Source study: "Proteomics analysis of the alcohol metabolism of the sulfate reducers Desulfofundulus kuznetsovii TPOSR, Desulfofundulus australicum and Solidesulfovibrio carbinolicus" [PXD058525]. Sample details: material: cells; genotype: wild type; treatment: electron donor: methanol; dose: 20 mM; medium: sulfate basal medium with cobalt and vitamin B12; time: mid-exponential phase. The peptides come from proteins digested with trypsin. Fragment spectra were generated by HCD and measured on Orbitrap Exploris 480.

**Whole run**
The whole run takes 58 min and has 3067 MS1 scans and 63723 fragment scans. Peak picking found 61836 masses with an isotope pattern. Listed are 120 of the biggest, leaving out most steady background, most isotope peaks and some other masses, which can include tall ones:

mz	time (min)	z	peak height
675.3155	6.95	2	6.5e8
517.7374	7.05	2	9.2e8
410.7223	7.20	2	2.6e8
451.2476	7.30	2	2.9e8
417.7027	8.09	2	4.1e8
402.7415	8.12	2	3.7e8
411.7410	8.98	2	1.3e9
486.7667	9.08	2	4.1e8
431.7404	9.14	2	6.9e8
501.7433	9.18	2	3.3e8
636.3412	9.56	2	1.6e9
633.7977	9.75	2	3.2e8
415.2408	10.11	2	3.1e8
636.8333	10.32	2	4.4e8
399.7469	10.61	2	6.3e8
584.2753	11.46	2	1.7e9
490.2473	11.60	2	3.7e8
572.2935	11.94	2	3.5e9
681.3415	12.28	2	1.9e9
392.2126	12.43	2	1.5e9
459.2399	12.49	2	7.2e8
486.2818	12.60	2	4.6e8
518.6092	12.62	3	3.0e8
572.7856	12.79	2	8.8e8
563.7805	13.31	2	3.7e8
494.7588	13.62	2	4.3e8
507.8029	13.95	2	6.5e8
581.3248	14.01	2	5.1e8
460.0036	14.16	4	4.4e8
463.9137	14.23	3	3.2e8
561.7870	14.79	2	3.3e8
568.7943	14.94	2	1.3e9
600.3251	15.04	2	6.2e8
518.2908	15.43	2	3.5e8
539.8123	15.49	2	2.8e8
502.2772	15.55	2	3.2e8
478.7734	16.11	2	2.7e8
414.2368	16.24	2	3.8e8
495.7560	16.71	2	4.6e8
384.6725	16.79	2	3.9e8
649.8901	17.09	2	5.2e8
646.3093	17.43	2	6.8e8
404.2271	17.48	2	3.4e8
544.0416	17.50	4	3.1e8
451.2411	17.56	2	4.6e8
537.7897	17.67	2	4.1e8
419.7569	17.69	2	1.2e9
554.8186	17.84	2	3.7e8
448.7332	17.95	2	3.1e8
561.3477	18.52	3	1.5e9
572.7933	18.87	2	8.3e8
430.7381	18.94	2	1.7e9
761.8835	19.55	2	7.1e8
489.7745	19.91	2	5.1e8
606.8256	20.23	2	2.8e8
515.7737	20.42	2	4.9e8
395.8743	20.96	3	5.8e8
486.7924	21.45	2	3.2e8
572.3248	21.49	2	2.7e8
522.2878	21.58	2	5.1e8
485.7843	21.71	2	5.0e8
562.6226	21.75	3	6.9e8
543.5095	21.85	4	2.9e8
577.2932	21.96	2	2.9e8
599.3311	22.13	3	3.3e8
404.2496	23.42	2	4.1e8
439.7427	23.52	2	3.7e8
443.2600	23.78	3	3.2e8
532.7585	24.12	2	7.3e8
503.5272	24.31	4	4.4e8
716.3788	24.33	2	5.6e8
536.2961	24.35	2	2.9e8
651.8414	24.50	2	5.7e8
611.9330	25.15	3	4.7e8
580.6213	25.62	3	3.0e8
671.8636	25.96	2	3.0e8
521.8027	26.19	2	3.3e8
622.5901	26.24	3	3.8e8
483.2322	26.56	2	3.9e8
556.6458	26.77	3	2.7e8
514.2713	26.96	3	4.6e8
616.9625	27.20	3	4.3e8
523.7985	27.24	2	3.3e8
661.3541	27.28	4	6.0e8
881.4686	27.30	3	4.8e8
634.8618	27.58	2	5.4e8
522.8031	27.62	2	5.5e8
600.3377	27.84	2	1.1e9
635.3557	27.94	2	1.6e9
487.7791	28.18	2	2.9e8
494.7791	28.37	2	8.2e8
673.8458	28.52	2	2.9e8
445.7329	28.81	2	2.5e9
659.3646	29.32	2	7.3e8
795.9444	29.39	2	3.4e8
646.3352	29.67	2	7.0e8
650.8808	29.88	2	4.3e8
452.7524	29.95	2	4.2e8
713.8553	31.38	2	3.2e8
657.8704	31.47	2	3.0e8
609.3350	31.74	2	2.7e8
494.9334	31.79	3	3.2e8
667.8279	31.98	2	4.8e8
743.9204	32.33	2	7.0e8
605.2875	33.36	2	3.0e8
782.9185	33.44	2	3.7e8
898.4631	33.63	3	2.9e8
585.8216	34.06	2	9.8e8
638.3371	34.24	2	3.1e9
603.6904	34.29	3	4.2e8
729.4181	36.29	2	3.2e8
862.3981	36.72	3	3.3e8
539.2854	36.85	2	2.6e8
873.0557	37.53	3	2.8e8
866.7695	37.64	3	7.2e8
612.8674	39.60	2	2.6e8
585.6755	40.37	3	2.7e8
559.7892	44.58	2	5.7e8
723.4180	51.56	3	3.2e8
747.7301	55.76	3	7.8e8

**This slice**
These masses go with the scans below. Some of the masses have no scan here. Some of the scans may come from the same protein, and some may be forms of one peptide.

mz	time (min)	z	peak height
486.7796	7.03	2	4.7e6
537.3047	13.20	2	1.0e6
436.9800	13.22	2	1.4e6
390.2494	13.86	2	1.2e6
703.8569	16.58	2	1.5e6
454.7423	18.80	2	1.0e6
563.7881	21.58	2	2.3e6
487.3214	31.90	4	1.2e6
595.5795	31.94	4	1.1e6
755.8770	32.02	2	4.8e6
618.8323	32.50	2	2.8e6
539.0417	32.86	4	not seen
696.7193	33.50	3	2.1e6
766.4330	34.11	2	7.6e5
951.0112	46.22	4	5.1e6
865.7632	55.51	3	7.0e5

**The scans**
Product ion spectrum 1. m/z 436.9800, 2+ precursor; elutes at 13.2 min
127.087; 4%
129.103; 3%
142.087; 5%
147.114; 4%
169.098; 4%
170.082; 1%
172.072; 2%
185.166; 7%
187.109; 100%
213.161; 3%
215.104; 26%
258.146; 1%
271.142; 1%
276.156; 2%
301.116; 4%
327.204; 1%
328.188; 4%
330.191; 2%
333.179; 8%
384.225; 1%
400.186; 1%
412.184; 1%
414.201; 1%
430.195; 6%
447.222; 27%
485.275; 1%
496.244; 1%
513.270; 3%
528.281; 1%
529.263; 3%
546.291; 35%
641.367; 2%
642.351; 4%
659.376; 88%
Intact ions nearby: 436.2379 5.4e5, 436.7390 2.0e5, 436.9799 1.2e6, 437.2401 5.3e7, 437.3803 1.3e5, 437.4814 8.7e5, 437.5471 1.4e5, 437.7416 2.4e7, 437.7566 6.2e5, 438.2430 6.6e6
Hits: unknown

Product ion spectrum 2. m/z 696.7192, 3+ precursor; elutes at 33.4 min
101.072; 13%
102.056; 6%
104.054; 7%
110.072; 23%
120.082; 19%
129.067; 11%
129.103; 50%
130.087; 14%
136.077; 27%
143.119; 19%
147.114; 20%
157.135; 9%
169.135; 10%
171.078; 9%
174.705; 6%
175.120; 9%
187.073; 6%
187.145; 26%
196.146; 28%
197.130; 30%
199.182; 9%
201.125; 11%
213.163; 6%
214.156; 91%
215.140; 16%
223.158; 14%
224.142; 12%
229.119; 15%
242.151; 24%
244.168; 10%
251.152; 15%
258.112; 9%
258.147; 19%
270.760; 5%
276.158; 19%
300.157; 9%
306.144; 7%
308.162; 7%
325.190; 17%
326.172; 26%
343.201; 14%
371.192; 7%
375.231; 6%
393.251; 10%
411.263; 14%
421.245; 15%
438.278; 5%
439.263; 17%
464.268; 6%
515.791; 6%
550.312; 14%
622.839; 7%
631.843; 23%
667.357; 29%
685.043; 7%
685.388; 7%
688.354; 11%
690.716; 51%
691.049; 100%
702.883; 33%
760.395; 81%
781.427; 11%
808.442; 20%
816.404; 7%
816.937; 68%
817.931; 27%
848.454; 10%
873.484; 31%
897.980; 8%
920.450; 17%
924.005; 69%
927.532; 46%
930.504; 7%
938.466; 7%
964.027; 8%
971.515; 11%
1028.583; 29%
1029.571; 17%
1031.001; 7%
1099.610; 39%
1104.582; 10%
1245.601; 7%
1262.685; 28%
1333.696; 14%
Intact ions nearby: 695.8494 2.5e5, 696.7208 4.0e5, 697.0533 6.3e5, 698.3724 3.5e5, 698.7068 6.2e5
Hits:
  QITLLDAAYATPVREAVEK | high
Ions assigned:
* 101.072 = a1
* 102.056 = immonium E
* 129.103 = y1-H2O
* 130.087 = y1-NH3
* 136.077 = immonium Y
* 147.114 = y1
* 169.135 = int(PV-CO)
* 187.073 = int(DA)
* 187.145 = int(IT-CO)
* 197.130 = int(PV)
* 201.125 = int(LD-CO)
* 214.156 = a2
* 215.140 = int(IT)
* 224.142 = b2-H2O
* 229.119 = int(LD)
* 242.151 = b2
* 258.147 = y2-H2O
* 276.158 = y2
* 300.157 = int(LDA)
* 306.144 = int(AAY)
* 325.190 = b3-H2O
* 326.172 = b3-NH3
* 343.201 = b3
* 371.192 = int(LDAA)
* 375.231 = y3
* 438.278 = b4-H2O
* 439.263 = b4-NH3
* 464.268 = y8(2+)
* 550.312 = y10(2+)
* 622.839 = y11-H2O(2+)
* 631.843 = y11(2+)
* 667.357 = y12(2+)
* 690.716 = precursor-H2O(3+)
* 691.049 = precursor-NH3(3+)
* 702.883 = y13(2+)
* 760.395 = y14(2+)
* 816.937 = y15(2+)
* 848.454 = b16-H2O(2+)
* 873.484 = y16(2+)
* 924.005 = y17(2+)
* 927.532 = y8
* 971.515 = b18(2+)
* 1028.583 = y9
* 1099.610 = y10
* 1262.685 = y11

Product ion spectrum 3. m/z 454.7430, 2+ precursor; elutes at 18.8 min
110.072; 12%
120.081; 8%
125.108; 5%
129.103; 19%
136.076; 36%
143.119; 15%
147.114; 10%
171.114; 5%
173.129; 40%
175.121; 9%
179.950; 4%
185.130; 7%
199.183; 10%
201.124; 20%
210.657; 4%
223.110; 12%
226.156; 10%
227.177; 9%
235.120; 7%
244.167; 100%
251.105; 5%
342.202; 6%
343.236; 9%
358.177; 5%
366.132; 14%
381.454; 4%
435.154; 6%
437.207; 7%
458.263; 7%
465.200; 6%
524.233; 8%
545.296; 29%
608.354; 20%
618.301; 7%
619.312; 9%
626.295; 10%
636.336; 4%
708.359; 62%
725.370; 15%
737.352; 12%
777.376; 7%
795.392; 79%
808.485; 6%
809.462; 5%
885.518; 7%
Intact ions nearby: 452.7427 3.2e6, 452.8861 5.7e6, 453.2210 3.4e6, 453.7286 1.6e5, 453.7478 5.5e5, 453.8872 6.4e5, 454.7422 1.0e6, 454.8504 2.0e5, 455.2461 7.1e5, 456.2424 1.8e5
Hits:
  LSYSDVPK | high
Ions assigned:
* 129.103 = y1-H2O
* 136.076 = immonium Y
* 147.114 = y1
* 173.129 = a2
* 201.124 = b2
* 223.110 = int(SY-CO)
* 226.156 = y2-H2O
* 244.167 = y2
* 251.105 = int(SY)
* 343.236 = y3
* 366.132 = int(YSD)
* 458.263 = y4
* 465.200 = int(YSDV)
* 545.296 = y5
* 708.359 = y6
* 777.376 = y7-H2O
* 795.392 = y7

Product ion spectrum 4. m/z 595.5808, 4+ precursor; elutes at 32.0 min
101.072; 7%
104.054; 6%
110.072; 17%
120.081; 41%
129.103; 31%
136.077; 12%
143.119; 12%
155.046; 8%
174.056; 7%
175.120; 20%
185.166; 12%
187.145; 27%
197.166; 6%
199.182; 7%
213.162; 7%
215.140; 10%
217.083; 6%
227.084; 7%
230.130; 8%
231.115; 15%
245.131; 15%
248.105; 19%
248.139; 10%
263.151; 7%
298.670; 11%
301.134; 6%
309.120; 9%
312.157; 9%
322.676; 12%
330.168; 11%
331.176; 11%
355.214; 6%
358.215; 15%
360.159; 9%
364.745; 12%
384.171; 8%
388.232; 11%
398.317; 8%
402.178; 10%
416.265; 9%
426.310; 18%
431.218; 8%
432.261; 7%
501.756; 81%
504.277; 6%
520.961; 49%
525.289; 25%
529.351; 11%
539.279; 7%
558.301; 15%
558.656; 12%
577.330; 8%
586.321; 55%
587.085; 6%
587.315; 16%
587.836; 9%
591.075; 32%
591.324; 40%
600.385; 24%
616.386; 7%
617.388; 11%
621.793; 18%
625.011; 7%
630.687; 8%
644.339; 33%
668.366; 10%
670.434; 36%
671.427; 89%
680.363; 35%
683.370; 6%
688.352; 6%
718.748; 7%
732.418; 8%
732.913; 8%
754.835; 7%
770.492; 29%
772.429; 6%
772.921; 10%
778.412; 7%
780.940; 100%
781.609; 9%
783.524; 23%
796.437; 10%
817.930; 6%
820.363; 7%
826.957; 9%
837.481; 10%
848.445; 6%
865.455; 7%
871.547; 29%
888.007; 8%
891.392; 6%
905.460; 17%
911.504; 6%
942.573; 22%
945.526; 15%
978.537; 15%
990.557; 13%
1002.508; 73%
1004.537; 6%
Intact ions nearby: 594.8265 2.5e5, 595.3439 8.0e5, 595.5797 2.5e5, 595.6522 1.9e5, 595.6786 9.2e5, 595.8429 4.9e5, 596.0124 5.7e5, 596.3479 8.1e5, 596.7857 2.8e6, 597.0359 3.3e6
Hits:
  QFTLDTIPPRVDVTSLAHNVR | high
Ions assigned:
* 101.072 = a1
* 110.072 = immonium H
* 120.081 = immonium F
* 175.120 = y1
* 248.139 = a2
* 263.151 = y4(2+)
* 298.670 = y5(2+)
* 312.157 = int(TLD-H2O)
* 330.168 = int(TLD)
* 355.214 = y6(2+)
* 360.159 = b3-NH3
* 388.232 = y3
* 431.218 = int(TLDT)
* 520.961 = y14(3+)
* 525.289 = y4
* 558.656 = y15(3+)
* 591.075 = precursor-H2O(4+)
* 591.324 = precursor-NH3(4+)
* 630.687 = y17(3+)
* 668.366 = y18(3+)
* 683.370 = b12-H2O(2+)
* 732.418 = y13(2+)
* 732.913 = b13-H2O(2+)
* 772.429 = y14-NH3(2+)
* 780.940 = y14(2+)
* 796.437 = y7
* 826.957 = b15-H2O(2+)
* 837.481 = y15(2+)
* 888.007 = y16(2+)
* 945.526 = y17(2+)
* 978.537 = y9-H2O
Further peaks fit a co-eluting peptide: KALIPFLPGGFPDKER, 3+, precursor 595.68. Ions: b4 426.310, y3 432.261, y5 644.339, b6 670.434, y8 905.460, y9 1002.508

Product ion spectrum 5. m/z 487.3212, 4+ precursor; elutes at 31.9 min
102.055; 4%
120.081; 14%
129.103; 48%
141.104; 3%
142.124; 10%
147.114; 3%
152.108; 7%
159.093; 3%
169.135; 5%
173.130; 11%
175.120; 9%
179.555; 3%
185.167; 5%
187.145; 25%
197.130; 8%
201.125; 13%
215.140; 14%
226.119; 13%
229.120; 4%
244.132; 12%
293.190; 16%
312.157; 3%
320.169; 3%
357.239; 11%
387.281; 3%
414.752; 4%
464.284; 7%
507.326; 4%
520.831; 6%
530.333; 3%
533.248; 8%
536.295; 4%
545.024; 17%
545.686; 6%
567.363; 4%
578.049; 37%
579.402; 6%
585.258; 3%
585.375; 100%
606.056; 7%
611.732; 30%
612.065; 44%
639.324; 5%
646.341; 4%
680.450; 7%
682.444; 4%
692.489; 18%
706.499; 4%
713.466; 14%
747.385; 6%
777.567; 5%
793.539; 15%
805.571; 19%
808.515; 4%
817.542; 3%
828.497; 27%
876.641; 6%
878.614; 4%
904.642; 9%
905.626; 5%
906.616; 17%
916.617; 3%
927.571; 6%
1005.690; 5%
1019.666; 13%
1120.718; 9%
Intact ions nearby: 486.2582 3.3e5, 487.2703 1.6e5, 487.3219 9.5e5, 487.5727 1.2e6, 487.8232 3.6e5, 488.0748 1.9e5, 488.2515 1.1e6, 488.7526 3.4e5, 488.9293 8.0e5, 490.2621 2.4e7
Hits:
  LTVIRPLLLVDKPTIVR | high
Ions assigned:
* 173.130 = int(TV-CO)
* 175.120 = y1
* 187.145 = a2
* 197.130 = b2-H2O
* 201.125 = int(TV)
* 215.140 = b2
* 244.132 = int(DK)
* 293.190 = y5(2+)
* 357.239 = y6(2+)
* 414.752 = y7(2+)
* 464.284 = y8(2+)
* 507.326 = y13(3+)
* 520.831 = y9(2+)
* 545.024 = y14(3+)
* 567.363 = y5-H2O
* 578.049 = y15(3+)
* 585.375 = y5
* 611.732 = y16(3+)
* 612.065 = y16(3+) iso1
* 680.450 = b6
* 682.444 = y12(2+)
* 713.466 = y6
* 793.539 = b7
* 808.515 = y14-NH3(2+)
* 828.497 = y7
* 906.616 = b8
* 927.571 = y8

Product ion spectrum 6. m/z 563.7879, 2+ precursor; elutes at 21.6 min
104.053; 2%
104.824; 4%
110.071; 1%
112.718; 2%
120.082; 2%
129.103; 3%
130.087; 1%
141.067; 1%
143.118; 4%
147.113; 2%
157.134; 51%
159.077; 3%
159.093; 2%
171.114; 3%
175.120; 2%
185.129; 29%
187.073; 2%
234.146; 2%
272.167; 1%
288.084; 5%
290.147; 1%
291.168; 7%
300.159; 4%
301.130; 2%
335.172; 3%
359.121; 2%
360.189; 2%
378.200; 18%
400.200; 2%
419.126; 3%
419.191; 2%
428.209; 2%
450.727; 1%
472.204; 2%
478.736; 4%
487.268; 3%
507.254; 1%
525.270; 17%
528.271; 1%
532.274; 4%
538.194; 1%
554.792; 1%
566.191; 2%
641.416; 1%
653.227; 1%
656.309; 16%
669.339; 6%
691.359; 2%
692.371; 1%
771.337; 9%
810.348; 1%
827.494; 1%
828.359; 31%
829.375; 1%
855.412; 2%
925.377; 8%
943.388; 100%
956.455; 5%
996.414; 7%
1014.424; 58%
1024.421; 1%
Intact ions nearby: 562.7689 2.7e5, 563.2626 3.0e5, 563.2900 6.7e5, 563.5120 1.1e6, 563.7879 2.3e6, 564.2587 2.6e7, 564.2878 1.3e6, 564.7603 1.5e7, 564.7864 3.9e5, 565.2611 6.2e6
Hits:
  AVTWHLEDR | fairly high
Ions assigned:
* 110.071 = immonium H
* 143.118 = a2
* 159.093 = immonium W
* 171.114 = b2
* 175.120 = y1
* 290.147 = y2
* 335.172 = y5(2+)
* 419.191 = y3
* 428.209 = y6(2+)
* 478.736 = y7(2+)
* 528.271 = y8(2+)
* 532.274 = y4
* 669.339 = y5
* 855.412 = y6
* 956.455 = y7
Further peaks fit a co-eluting peptide: LADGDMFSGSK, 2+, precursor 564.26. Ions: y1 147.113, b2 185.129, y2 234.146, y3 291.168, b3 300.159, y4 378.200, b5 472.204, y5 525.270, y6 656.309, y7 771.337, y8 828.359, y9 943.388, y10 1014.424

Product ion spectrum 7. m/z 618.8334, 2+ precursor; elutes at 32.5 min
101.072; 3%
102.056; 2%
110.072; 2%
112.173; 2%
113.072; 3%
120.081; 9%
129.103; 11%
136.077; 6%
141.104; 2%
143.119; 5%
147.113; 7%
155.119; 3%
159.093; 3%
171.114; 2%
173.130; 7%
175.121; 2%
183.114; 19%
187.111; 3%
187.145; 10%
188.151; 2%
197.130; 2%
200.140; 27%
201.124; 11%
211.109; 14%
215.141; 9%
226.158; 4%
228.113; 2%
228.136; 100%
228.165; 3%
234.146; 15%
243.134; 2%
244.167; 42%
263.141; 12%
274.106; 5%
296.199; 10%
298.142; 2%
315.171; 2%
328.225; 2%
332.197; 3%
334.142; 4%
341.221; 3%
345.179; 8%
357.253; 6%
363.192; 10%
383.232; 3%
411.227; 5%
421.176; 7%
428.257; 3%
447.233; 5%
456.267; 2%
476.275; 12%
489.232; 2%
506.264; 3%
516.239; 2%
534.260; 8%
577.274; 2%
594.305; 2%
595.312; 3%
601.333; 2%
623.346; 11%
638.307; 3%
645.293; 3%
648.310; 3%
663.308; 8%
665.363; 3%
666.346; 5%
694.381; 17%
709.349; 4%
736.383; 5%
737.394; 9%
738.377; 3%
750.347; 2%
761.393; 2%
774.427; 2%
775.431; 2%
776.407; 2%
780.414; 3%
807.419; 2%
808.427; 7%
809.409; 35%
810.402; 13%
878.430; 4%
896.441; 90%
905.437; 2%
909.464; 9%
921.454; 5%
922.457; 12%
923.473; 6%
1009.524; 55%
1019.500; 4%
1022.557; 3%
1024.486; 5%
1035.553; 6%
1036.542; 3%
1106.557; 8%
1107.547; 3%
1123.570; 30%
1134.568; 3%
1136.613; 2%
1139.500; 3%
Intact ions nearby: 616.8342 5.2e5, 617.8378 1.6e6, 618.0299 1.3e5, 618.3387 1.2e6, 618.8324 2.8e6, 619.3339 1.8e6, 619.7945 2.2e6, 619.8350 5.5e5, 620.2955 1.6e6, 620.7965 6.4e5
Hits:
  INISDAFLESK | high
Ions assigned:
* 102.056 = immonium E
* 120.081 = immonium F
* 129.103 = y1-H2O
* 147.113 = y1
* 173.130 = int(IS-CO)
* 183.114 = int(IS-H2O)
* 200.140 = a2
* 201.124 = int(IS)
* 211.109 = b2-NH3
* 215.141 = int(LE-CO)
* 228.136 = b2
* 234.146 = y2
* 243.134 = int(LE)
* 274.106 = int(SDA)
* 315.171 = int(NIS)
* 332.197 = int(AFL)
* 334.142 = int(DAF)
* 341.221 = b3
* 345.179 = y3-H2O
* 363.192 = y3
* 411.227 = b4-NH3
* 421.176 = int(SDAF)
* 428.257 = b4
* 476.275 = y4
* 623.346 = y5
* 694.381 = y6
* 761.393 = b7
* 809.409 = y7
* 878.430 = y8-H2O
* 896.441 = y8
* 1009.524 = y9
* 1123.570 = y10

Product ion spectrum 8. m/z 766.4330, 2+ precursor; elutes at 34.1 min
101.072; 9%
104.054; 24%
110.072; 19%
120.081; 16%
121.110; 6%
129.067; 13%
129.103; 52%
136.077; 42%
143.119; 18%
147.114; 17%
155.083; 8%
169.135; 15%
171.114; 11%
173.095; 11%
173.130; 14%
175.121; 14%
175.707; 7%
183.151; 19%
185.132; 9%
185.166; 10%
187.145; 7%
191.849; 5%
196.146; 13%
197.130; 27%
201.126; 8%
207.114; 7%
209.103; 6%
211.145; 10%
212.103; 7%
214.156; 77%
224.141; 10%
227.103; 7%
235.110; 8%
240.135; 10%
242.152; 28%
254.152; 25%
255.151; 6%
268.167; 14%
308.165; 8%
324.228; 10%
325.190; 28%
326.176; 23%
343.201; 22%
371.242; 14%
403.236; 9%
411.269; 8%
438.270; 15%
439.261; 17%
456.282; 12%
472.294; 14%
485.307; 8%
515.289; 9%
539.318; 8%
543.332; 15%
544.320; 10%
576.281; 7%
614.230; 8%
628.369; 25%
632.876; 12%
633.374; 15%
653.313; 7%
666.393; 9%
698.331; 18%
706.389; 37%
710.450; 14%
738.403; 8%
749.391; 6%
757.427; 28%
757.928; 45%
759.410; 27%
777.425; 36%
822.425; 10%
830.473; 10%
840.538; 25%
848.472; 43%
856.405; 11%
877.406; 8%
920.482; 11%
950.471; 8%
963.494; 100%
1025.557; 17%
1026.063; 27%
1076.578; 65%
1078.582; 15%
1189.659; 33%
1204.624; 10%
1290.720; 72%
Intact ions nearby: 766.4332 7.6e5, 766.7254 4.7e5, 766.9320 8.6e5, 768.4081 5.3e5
Against scan 2, the neutral mass is about 556.28 Da lighter. Recurring here: that scan's b2 and b3. Moved by the same mass: scan 2's y8 to 371.242 (y3 here), y9 to 472.294 (y4 here), y10 to 543.332 (y5 here), y11 to 706.389 (y6 here).
Hits:
  QITLLDAAYATPVR | high
Ions assigned:
* 101.072 = a1
* 136.077 = immonium Y
* 155.083 = int(AT-H2O)
* 169.135 = int(PV-CO)
* 173.095 = int(AT)
* 175.121 = y1
* 197.130 = int(PV)
* 207.114 = int(AY-CO)
* 214.156 = a2
* 224.141 = b2-H2O
* 235.110 = int(AY)
* 242.152 = b2
* 325.190 = b3-H2O
* 326.176 = b3-NH3
* 343.201 = b3
* 371.242 = y3
* 438.270 = b4-H2O
* 439.261 = b4-NH3
* 456.282 = b4
* 472.294 = y4
* 543.332 = y5
* 666.393 = b6-H2O
* 706.389 = y6
* 738.403 = b7-NH3
* 757.427 = precursor-H2O(2+)
* 757.928 = precursor-NH3(2+)
* 759.410 = y7-H2O
* 777.425 = y7
* 830.473 = y8-H2O
* 848.472 = y8
* 963.494 = y9
* 1076.578 = y10
* 1189.659 = y11
* 1290.720 = y12

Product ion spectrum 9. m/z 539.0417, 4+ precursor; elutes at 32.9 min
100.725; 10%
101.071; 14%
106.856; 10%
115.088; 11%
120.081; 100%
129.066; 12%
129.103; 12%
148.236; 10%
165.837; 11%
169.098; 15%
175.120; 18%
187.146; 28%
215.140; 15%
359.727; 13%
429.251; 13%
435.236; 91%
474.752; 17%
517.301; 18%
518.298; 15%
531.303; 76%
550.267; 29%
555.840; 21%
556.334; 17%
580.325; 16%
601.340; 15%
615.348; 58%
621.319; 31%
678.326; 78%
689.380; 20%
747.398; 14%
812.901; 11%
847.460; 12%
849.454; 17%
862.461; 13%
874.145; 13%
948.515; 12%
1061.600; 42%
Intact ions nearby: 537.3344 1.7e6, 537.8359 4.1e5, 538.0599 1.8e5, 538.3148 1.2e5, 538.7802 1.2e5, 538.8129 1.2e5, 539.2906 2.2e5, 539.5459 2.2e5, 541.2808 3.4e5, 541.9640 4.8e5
Hits:
  VINIHHSFLPAFVGADPYR | fairly high
Ions assigned:
* 101.071 = int(GA-CO)
* 120.081 = immonium F
* 129.066 = int(GA)
* 169.098 = int(PA)
* 175.120 = y1
* 429.251 = int(FLPA)
* 435.236 = y3
* 531.303 = b9(2+)
* 550.267 = y4
* 615.348 = b11(2+)
* 678.326 = y6
* 948.515 = b8
* 1061.600 = b9

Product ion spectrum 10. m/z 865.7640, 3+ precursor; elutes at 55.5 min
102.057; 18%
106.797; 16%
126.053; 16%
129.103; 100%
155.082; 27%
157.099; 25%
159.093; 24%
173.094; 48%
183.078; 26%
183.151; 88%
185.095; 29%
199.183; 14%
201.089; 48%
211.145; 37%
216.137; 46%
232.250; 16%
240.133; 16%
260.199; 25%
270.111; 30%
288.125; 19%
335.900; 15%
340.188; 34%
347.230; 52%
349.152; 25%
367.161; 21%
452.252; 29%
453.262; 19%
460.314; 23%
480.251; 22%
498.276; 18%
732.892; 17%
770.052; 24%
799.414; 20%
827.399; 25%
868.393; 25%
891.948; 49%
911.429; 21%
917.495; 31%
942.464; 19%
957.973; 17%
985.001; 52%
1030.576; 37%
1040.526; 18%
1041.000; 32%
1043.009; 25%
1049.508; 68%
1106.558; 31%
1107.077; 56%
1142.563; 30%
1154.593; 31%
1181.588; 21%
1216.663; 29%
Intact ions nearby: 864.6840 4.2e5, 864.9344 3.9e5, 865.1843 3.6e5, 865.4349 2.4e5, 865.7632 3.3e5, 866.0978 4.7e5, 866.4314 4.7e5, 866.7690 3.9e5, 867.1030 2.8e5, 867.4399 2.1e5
Hits:
  EASPIEWWDQHWIDDNILSKL | high
Ions assigned:
* 102.057 = a1
* 159.093 = immonium W
* 173.094 = a2
* 183.078 = b2-H2O
* 183.151 = int(PI-CO)
* 201.089 = b2
* 211.145 = int(PI)
* 216.137 = int(SK)
* 260.199 = y2
* 270.111 = b3-H2O
* 340.188 = int(PIE)
* 347.230 = y3
* 367.161 = b4-H2O
* 460.314 = y4
* 480.251 = b5-H2O
* 770.052 = y18(3+)
* 891.948 = y14(2+)
* 917.495 = y8
* 985.001 = y15(2+)
* 1030.576 = y9
* 1041.000 = y16-NH3(2+)
* 1049.508 = y16(2+)
* 1154.593 = y18(2+)
* 1216.663 = y10

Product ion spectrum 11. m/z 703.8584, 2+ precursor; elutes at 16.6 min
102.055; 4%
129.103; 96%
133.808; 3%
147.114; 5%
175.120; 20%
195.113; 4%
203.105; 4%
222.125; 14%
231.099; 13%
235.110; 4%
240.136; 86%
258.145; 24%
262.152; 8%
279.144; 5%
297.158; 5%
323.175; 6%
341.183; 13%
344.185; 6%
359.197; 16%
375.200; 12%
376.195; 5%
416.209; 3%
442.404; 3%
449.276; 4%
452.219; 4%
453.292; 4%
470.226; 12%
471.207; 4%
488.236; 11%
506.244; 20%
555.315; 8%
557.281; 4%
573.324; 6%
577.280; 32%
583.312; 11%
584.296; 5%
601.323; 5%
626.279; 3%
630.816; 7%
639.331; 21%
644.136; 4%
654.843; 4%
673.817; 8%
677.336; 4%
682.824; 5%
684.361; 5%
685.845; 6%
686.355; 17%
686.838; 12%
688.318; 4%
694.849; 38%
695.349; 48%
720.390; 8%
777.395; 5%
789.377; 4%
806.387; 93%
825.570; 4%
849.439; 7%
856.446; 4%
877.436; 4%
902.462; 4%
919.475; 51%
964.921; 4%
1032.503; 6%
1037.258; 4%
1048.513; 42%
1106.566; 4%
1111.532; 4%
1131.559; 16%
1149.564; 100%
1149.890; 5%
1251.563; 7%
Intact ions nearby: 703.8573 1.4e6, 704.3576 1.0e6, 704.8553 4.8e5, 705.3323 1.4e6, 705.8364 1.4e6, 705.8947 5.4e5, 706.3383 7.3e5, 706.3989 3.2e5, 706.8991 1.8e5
Hits:
  EKTELTQAMAER | high
Ions assigned:
* 102.055 = a1
* 175.120 = y1
* 203.105 = int(TE-CO)
* 231.099 = int(TE)
* 240.136 = b2-H2O
* 258.145 = b2
* 341.183 = b3-H2O
* 344.185 = int(TEL)
* 359.197 = b3
* 375.200 = y3
* 470.226 = b4-H2O
* 471.207 = b4-NH3
* 488.236 = b4
* 506.244 = y4
* 573.324 = a5
* 577.280 = y5
* 583.312 = b5-H2O
* 584.296 = b5-NH3
* 601.323 = b5
* 630.816 = y11-NH3(2+)
* 639.331 = y11(2+)
* 684.361 = b6-H2O
* 688.318 = y6-NH3
* 694.849 = precursor-H2O(2+)
* 695.349 = precursor-NH3(2+)
* 806.387 = y7
* 902.462 = y8-NH3
* 919.475 = y8
* 1032.503 = b9
* 1048.513 = y9
* 1131.559 = y10-H2O
* 1149.564 = y10

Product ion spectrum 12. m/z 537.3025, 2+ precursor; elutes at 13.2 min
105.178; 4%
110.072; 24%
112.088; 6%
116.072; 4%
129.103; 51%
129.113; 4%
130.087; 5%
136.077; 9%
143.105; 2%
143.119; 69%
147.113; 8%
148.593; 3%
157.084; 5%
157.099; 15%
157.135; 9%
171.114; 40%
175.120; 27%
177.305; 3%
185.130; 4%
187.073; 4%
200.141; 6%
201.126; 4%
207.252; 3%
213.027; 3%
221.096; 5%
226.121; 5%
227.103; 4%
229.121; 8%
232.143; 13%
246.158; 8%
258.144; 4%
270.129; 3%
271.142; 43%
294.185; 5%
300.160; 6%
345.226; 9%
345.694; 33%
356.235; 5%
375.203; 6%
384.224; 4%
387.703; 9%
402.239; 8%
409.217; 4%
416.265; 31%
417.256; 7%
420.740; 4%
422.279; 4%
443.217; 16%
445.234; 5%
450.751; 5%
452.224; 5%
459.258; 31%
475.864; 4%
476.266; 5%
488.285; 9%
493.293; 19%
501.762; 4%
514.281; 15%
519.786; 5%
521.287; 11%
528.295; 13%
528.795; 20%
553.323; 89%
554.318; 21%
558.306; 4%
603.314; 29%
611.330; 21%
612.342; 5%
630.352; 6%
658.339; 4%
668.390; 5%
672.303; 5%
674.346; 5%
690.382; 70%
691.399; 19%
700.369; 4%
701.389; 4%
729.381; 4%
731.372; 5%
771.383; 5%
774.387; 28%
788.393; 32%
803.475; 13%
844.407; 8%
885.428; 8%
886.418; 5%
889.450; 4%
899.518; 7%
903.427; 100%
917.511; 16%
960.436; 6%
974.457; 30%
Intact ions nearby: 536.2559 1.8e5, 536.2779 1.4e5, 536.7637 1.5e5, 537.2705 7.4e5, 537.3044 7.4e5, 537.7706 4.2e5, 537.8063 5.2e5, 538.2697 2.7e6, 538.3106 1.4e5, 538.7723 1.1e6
Hits:
  GVNLHHALGR | high
Ions assigned:
* 110.072 = immonium H
* 112.088 = immonium R-NH3
* 129.103 = a2
* 129.113 = immonium R
* 143.119 = int(LG-CO)
* 157.099 = b2
* 157.135 = int(AL-CO)
* 171.114 = int(LG)
* 175.120 = y1
* 185.130 = int(AL)
* 232.143 = y2
* 271.142 = b3
* 345.226 = y3
* 345.694 = y6(2+)
* 384.224 = b4
* 402.239 = y7(2+)
* 416.265 = y4
* 450.751 = y8-NH3(2+)
* 459.258 = y8(2+)
* 493.293 = a5
* 521.287 = b5
* 528.295 = precursor-H2O(2+)
* 528.795 = precursor-NH3(2+)
* 553.323 = y5
* 630.352 = a6
* 658.339 = b6
* 690.382 = y6
* 701.389 = a7
* 729.381 = b7
* 803.475 = y7
* 917.511 = y8

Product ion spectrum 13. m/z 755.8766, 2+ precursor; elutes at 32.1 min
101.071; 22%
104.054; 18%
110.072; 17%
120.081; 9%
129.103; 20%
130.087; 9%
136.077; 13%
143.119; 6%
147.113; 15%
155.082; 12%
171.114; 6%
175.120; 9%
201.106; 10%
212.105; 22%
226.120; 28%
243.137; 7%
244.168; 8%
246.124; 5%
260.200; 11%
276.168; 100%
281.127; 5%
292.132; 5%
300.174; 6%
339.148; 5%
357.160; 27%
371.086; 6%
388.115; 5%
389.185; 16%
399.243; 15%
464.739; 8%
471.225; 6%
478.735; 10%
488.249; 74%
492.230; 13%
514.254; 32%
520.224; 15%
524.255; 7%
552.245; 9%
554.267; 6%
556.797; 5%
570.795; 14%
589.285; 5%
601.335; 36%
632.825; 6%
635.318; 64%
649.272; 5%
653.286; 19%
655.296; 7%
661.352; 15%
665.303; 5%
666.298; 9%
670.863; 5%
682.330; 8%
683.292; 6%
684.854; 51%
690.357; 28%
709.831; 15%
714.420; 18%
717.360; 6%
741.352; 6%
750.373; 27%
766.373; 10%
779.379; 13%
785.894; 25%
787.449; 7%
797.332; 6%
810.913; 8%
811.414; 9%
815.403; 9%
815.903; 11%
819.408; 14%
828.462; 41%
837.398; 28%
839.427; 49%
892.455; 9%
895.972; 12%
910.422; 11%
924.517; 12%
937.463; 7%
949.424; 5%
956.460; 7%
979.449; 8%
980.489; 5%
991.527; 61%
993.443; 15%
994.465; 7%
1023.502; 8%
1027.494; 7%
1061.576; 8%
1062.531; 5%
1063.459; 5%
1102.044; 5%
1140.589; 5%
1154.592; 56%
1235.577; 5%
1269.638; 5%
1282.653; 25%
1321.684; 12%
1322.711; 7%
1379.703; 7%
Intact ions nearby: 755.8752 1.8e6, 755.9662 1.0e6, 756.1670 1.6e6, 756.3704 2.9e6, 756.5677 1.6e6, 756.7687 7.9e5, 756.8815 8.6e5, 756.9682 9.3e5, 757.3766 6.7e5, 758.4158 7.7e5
Hits:
  MPQYYNIIPDTR | high
Ions assigned:
* 101.071 = immonium Q
* 104.054 = immonium M
* 136.077 = immonium Y
* 175.120 = y1
* 201.106 = a2
* 276.168 = y2
* 339.148 = b3-H2O
* 357.160 = b3
* 389.185 = int(PQY)
* 471.225 = y4-NH3
* 488.249 = y4
* 492.230 = a4
* 520.224 = b4
* 552.245 = int(PQYY)
* 554.267 = int(YYNI)
* 601.335 = y5
* 632.825 = y10-H2O(2+)
* 655.296 = a5
* 683.292 = b5
* 690.357 = y11(2+)
* 714.420 = y6
* 779.379 = int(PQYYNI)
* 797.332 = b6
* 828.462 = y7
* 910.422 = b7
* 991.527 = y8
* 1023.502 = b8
* 1154.592 = y9
* 1235.577 = b10
* 1282.653 = y10
* 1379.703 = y11

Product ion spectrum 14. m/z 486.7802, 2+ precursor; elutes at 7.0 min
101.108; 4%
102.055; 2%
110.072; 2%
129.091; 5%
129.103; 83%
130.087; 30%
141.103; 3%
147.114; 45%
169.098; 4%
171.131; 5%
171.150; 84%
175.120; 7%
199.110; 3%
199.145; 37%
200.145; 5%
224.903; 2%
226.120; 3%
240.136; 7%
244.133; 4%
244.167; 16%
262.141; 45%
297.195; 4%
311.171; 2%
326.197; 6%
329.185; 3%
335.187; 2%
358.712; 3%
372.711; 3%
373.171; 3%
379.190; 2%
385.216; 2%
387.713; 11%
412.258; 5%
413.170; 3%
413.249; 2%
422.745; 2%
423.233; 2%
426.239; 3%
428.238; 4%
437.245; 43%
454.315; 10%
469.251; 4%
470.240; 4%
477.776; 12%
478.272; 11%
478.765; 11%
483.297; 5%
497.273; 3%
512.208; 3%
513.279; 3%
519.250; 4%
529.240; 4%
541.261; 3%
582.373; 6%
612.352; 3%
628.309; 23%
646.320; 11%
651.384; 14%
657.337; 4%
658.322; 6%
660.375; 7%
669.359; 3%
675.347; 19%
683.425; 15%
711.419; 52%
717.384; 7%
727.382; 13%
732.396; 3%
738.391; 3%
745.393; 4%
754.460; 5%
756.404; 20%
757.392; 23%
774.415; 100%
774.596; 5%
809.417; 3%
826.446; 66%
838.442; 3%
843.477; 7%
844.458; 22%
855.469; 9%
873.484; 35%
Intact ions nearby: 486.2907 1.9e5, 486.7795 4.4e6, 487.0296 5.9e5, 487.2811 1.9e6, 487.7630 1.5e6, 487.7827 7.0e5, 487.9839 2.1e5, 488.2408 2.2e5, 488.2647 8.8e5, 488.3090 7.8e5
Hits:
  VVVRQEDK | high
Ions assigned:
* 101.108 = immonium K
* 102.055 = immonium E
* 129.103 = y1-H2O
* 130.087 = y1-NH3
* 147.114 = y1
* 171.150 = a2
* 199.145 = b2
* 244.133 = y2-H2O
* 262.141 = y2
* 373.171 = y3-H2O
* 387.713 = y6(2+)
* 428.238 = y7-H2O(2+)
* 437.245 = y7(2+)
* 454.315 = b4
* 477.776 = precursor-H2O(2+)
* 513.279 = int(VRQE)
* 529.240 = int(RQED)
* 582.373 = b5
* 657.337 = y5-H2O
* 658.322 = y5-NH3
* 675.347 = y5
* 683.425 = a6
* 711.419 = b6
* 756.404 = y6-H2O
* 757.392 = y6-NH3
* 774.415 = y6
* 809.417 = b7-NH3
* 826.446 = b7
* 855.469 = y7-H2O
* 873.484 = y7

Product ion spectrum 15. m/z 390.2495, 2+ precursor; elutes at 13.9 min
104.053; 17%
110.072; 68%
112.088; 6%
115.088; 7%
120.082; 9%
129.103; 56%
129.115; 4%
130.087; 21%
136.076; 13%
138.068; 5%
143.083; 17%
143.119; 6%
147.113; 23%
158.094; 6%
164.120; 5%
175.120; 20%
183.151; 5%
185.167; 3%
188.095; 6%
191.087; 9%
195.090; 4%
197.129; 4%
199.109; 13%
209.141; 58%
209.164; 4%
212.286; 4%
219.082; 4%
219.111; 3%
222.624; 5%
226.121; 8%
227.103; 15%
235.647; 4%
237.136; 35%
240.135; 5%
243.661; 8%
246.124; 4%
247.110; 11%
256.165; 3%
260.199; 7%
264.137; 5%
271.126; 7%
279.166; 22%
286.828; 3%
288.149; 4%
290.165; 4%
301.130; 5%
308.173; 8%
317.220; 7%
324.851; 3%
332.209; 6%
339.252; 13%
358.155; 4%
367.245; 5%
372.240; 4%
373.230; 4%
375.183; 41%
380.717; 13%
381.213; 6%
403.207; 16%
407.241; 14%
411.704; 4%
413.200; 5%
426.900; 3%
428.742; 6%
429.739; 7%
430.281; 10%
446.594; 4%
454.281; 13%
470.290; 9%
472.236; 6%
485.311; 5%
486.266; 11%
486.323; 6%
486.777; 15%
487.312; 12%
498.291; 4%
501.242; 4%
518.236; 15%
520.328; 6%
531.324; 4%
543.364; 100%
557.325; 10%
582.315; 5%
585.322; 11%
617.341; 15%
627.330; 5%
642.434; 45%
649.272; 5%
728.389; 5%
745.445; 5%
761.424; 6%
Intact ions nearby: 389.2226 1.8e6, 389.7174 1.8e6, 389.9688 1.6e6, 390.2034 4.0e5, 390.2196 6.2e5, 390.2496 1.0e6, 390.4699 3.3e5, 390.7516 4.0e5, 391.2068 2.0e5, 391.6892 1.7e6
Hits:
  HVLAALR | medium
Ions assigned:
* 110.072 = immonium H
* 112.088 = immonium R-NH3
* 129.115 = immonium R
* 158.094 = y1-NH3
* 175.120 = y1
* 209.141 = a2
* 237.136 = b2
* 256.165 = int(LAA)
* 332.209 = b3-H2O
* 430.281 = y4
* 543.364 = y5
* 642.434 = y6

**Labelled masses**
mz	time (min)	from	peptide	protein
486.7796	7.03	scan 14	VVVRQEDK	M23 family peptidase (A0A4V0YR00)
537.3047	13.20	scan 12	GVNLHHALGR	tRNA 2-thiocytidine biosynthesis protein TtcA (A0A4P6HRA6)
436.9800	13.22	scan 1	no label	-
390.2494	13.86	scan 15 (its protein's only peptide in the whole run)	HVLAALR (uncertain)	Integrase (A0A4P6HIW3), if the peptide is right (rests on one peptide)
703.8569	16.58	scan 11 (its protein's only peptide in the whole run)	EKTELTQAMAER	Uncharacterized protein (A0A4P6HNH6) (rests on one peptide)
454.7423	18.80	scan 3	LSYSDVPK	purU
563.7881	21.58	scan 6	AVTWHLEDR	purU
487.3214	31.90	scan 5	LTVIRPLLLVDKPTIVR	tRNA 2-thiocytidine biosynthesis protein TtcA (A0A4P6HRA6)
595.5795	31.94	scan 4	QFTLDTIPPRVDVTSLAHNVR	M23 family peptidase (A0A4V0YR00)
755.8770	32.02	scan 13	MPQYYNIIPDTR	M23 family peptidase (A0A4V0YR00)
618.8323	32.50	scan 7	INISDAFLESK	M23 family peptidase (A0A4V0YR00)
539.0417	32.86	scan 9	VINIHHSFLPAFVGADPYR	purU
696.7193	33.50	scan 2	QITLLDAAYATPVREAVEK	M23 family peptidase (A0A4V0YR00)
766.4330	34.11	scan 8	QITLLDAAYATPVR	M23 family peptidase (A0A4V0YR00)
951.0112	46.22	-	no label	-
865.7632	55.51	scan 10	EASPIEWWDQHWIDDNILSKL	M23 family peptidase (A0A4V0YR00)

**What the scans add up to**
- Scans 2, 4, 7, 8, 10, 13 and 14: 7 peptides of M23 family peptidase (C3Y92_12880, A0A4V0YR00, Solidesulfovibrio carbinolicus). These scans cover residues 63-89, 127-147, 231-253 and 412-432 of its 432 residues.
- Scans 3, 6 and 9: 3 peptides of Formyltetrahydrofolate deformylase (purU, A0A4P6HQM3, Solidesulfovibrio carbinolicus). These scans cover residues 83-90, 189-207 and 265-273 of its 285 residues.
- Scans 5 and 12: 2 peptides of tRNA 2-thiocytidine biosynthesis protein TtcA (C3Y92_11485, A0A4P6HRA6, Solidesulfovibrio carbinolicus). These scans cover residues 180-196 and 236-245 of its 266 residues.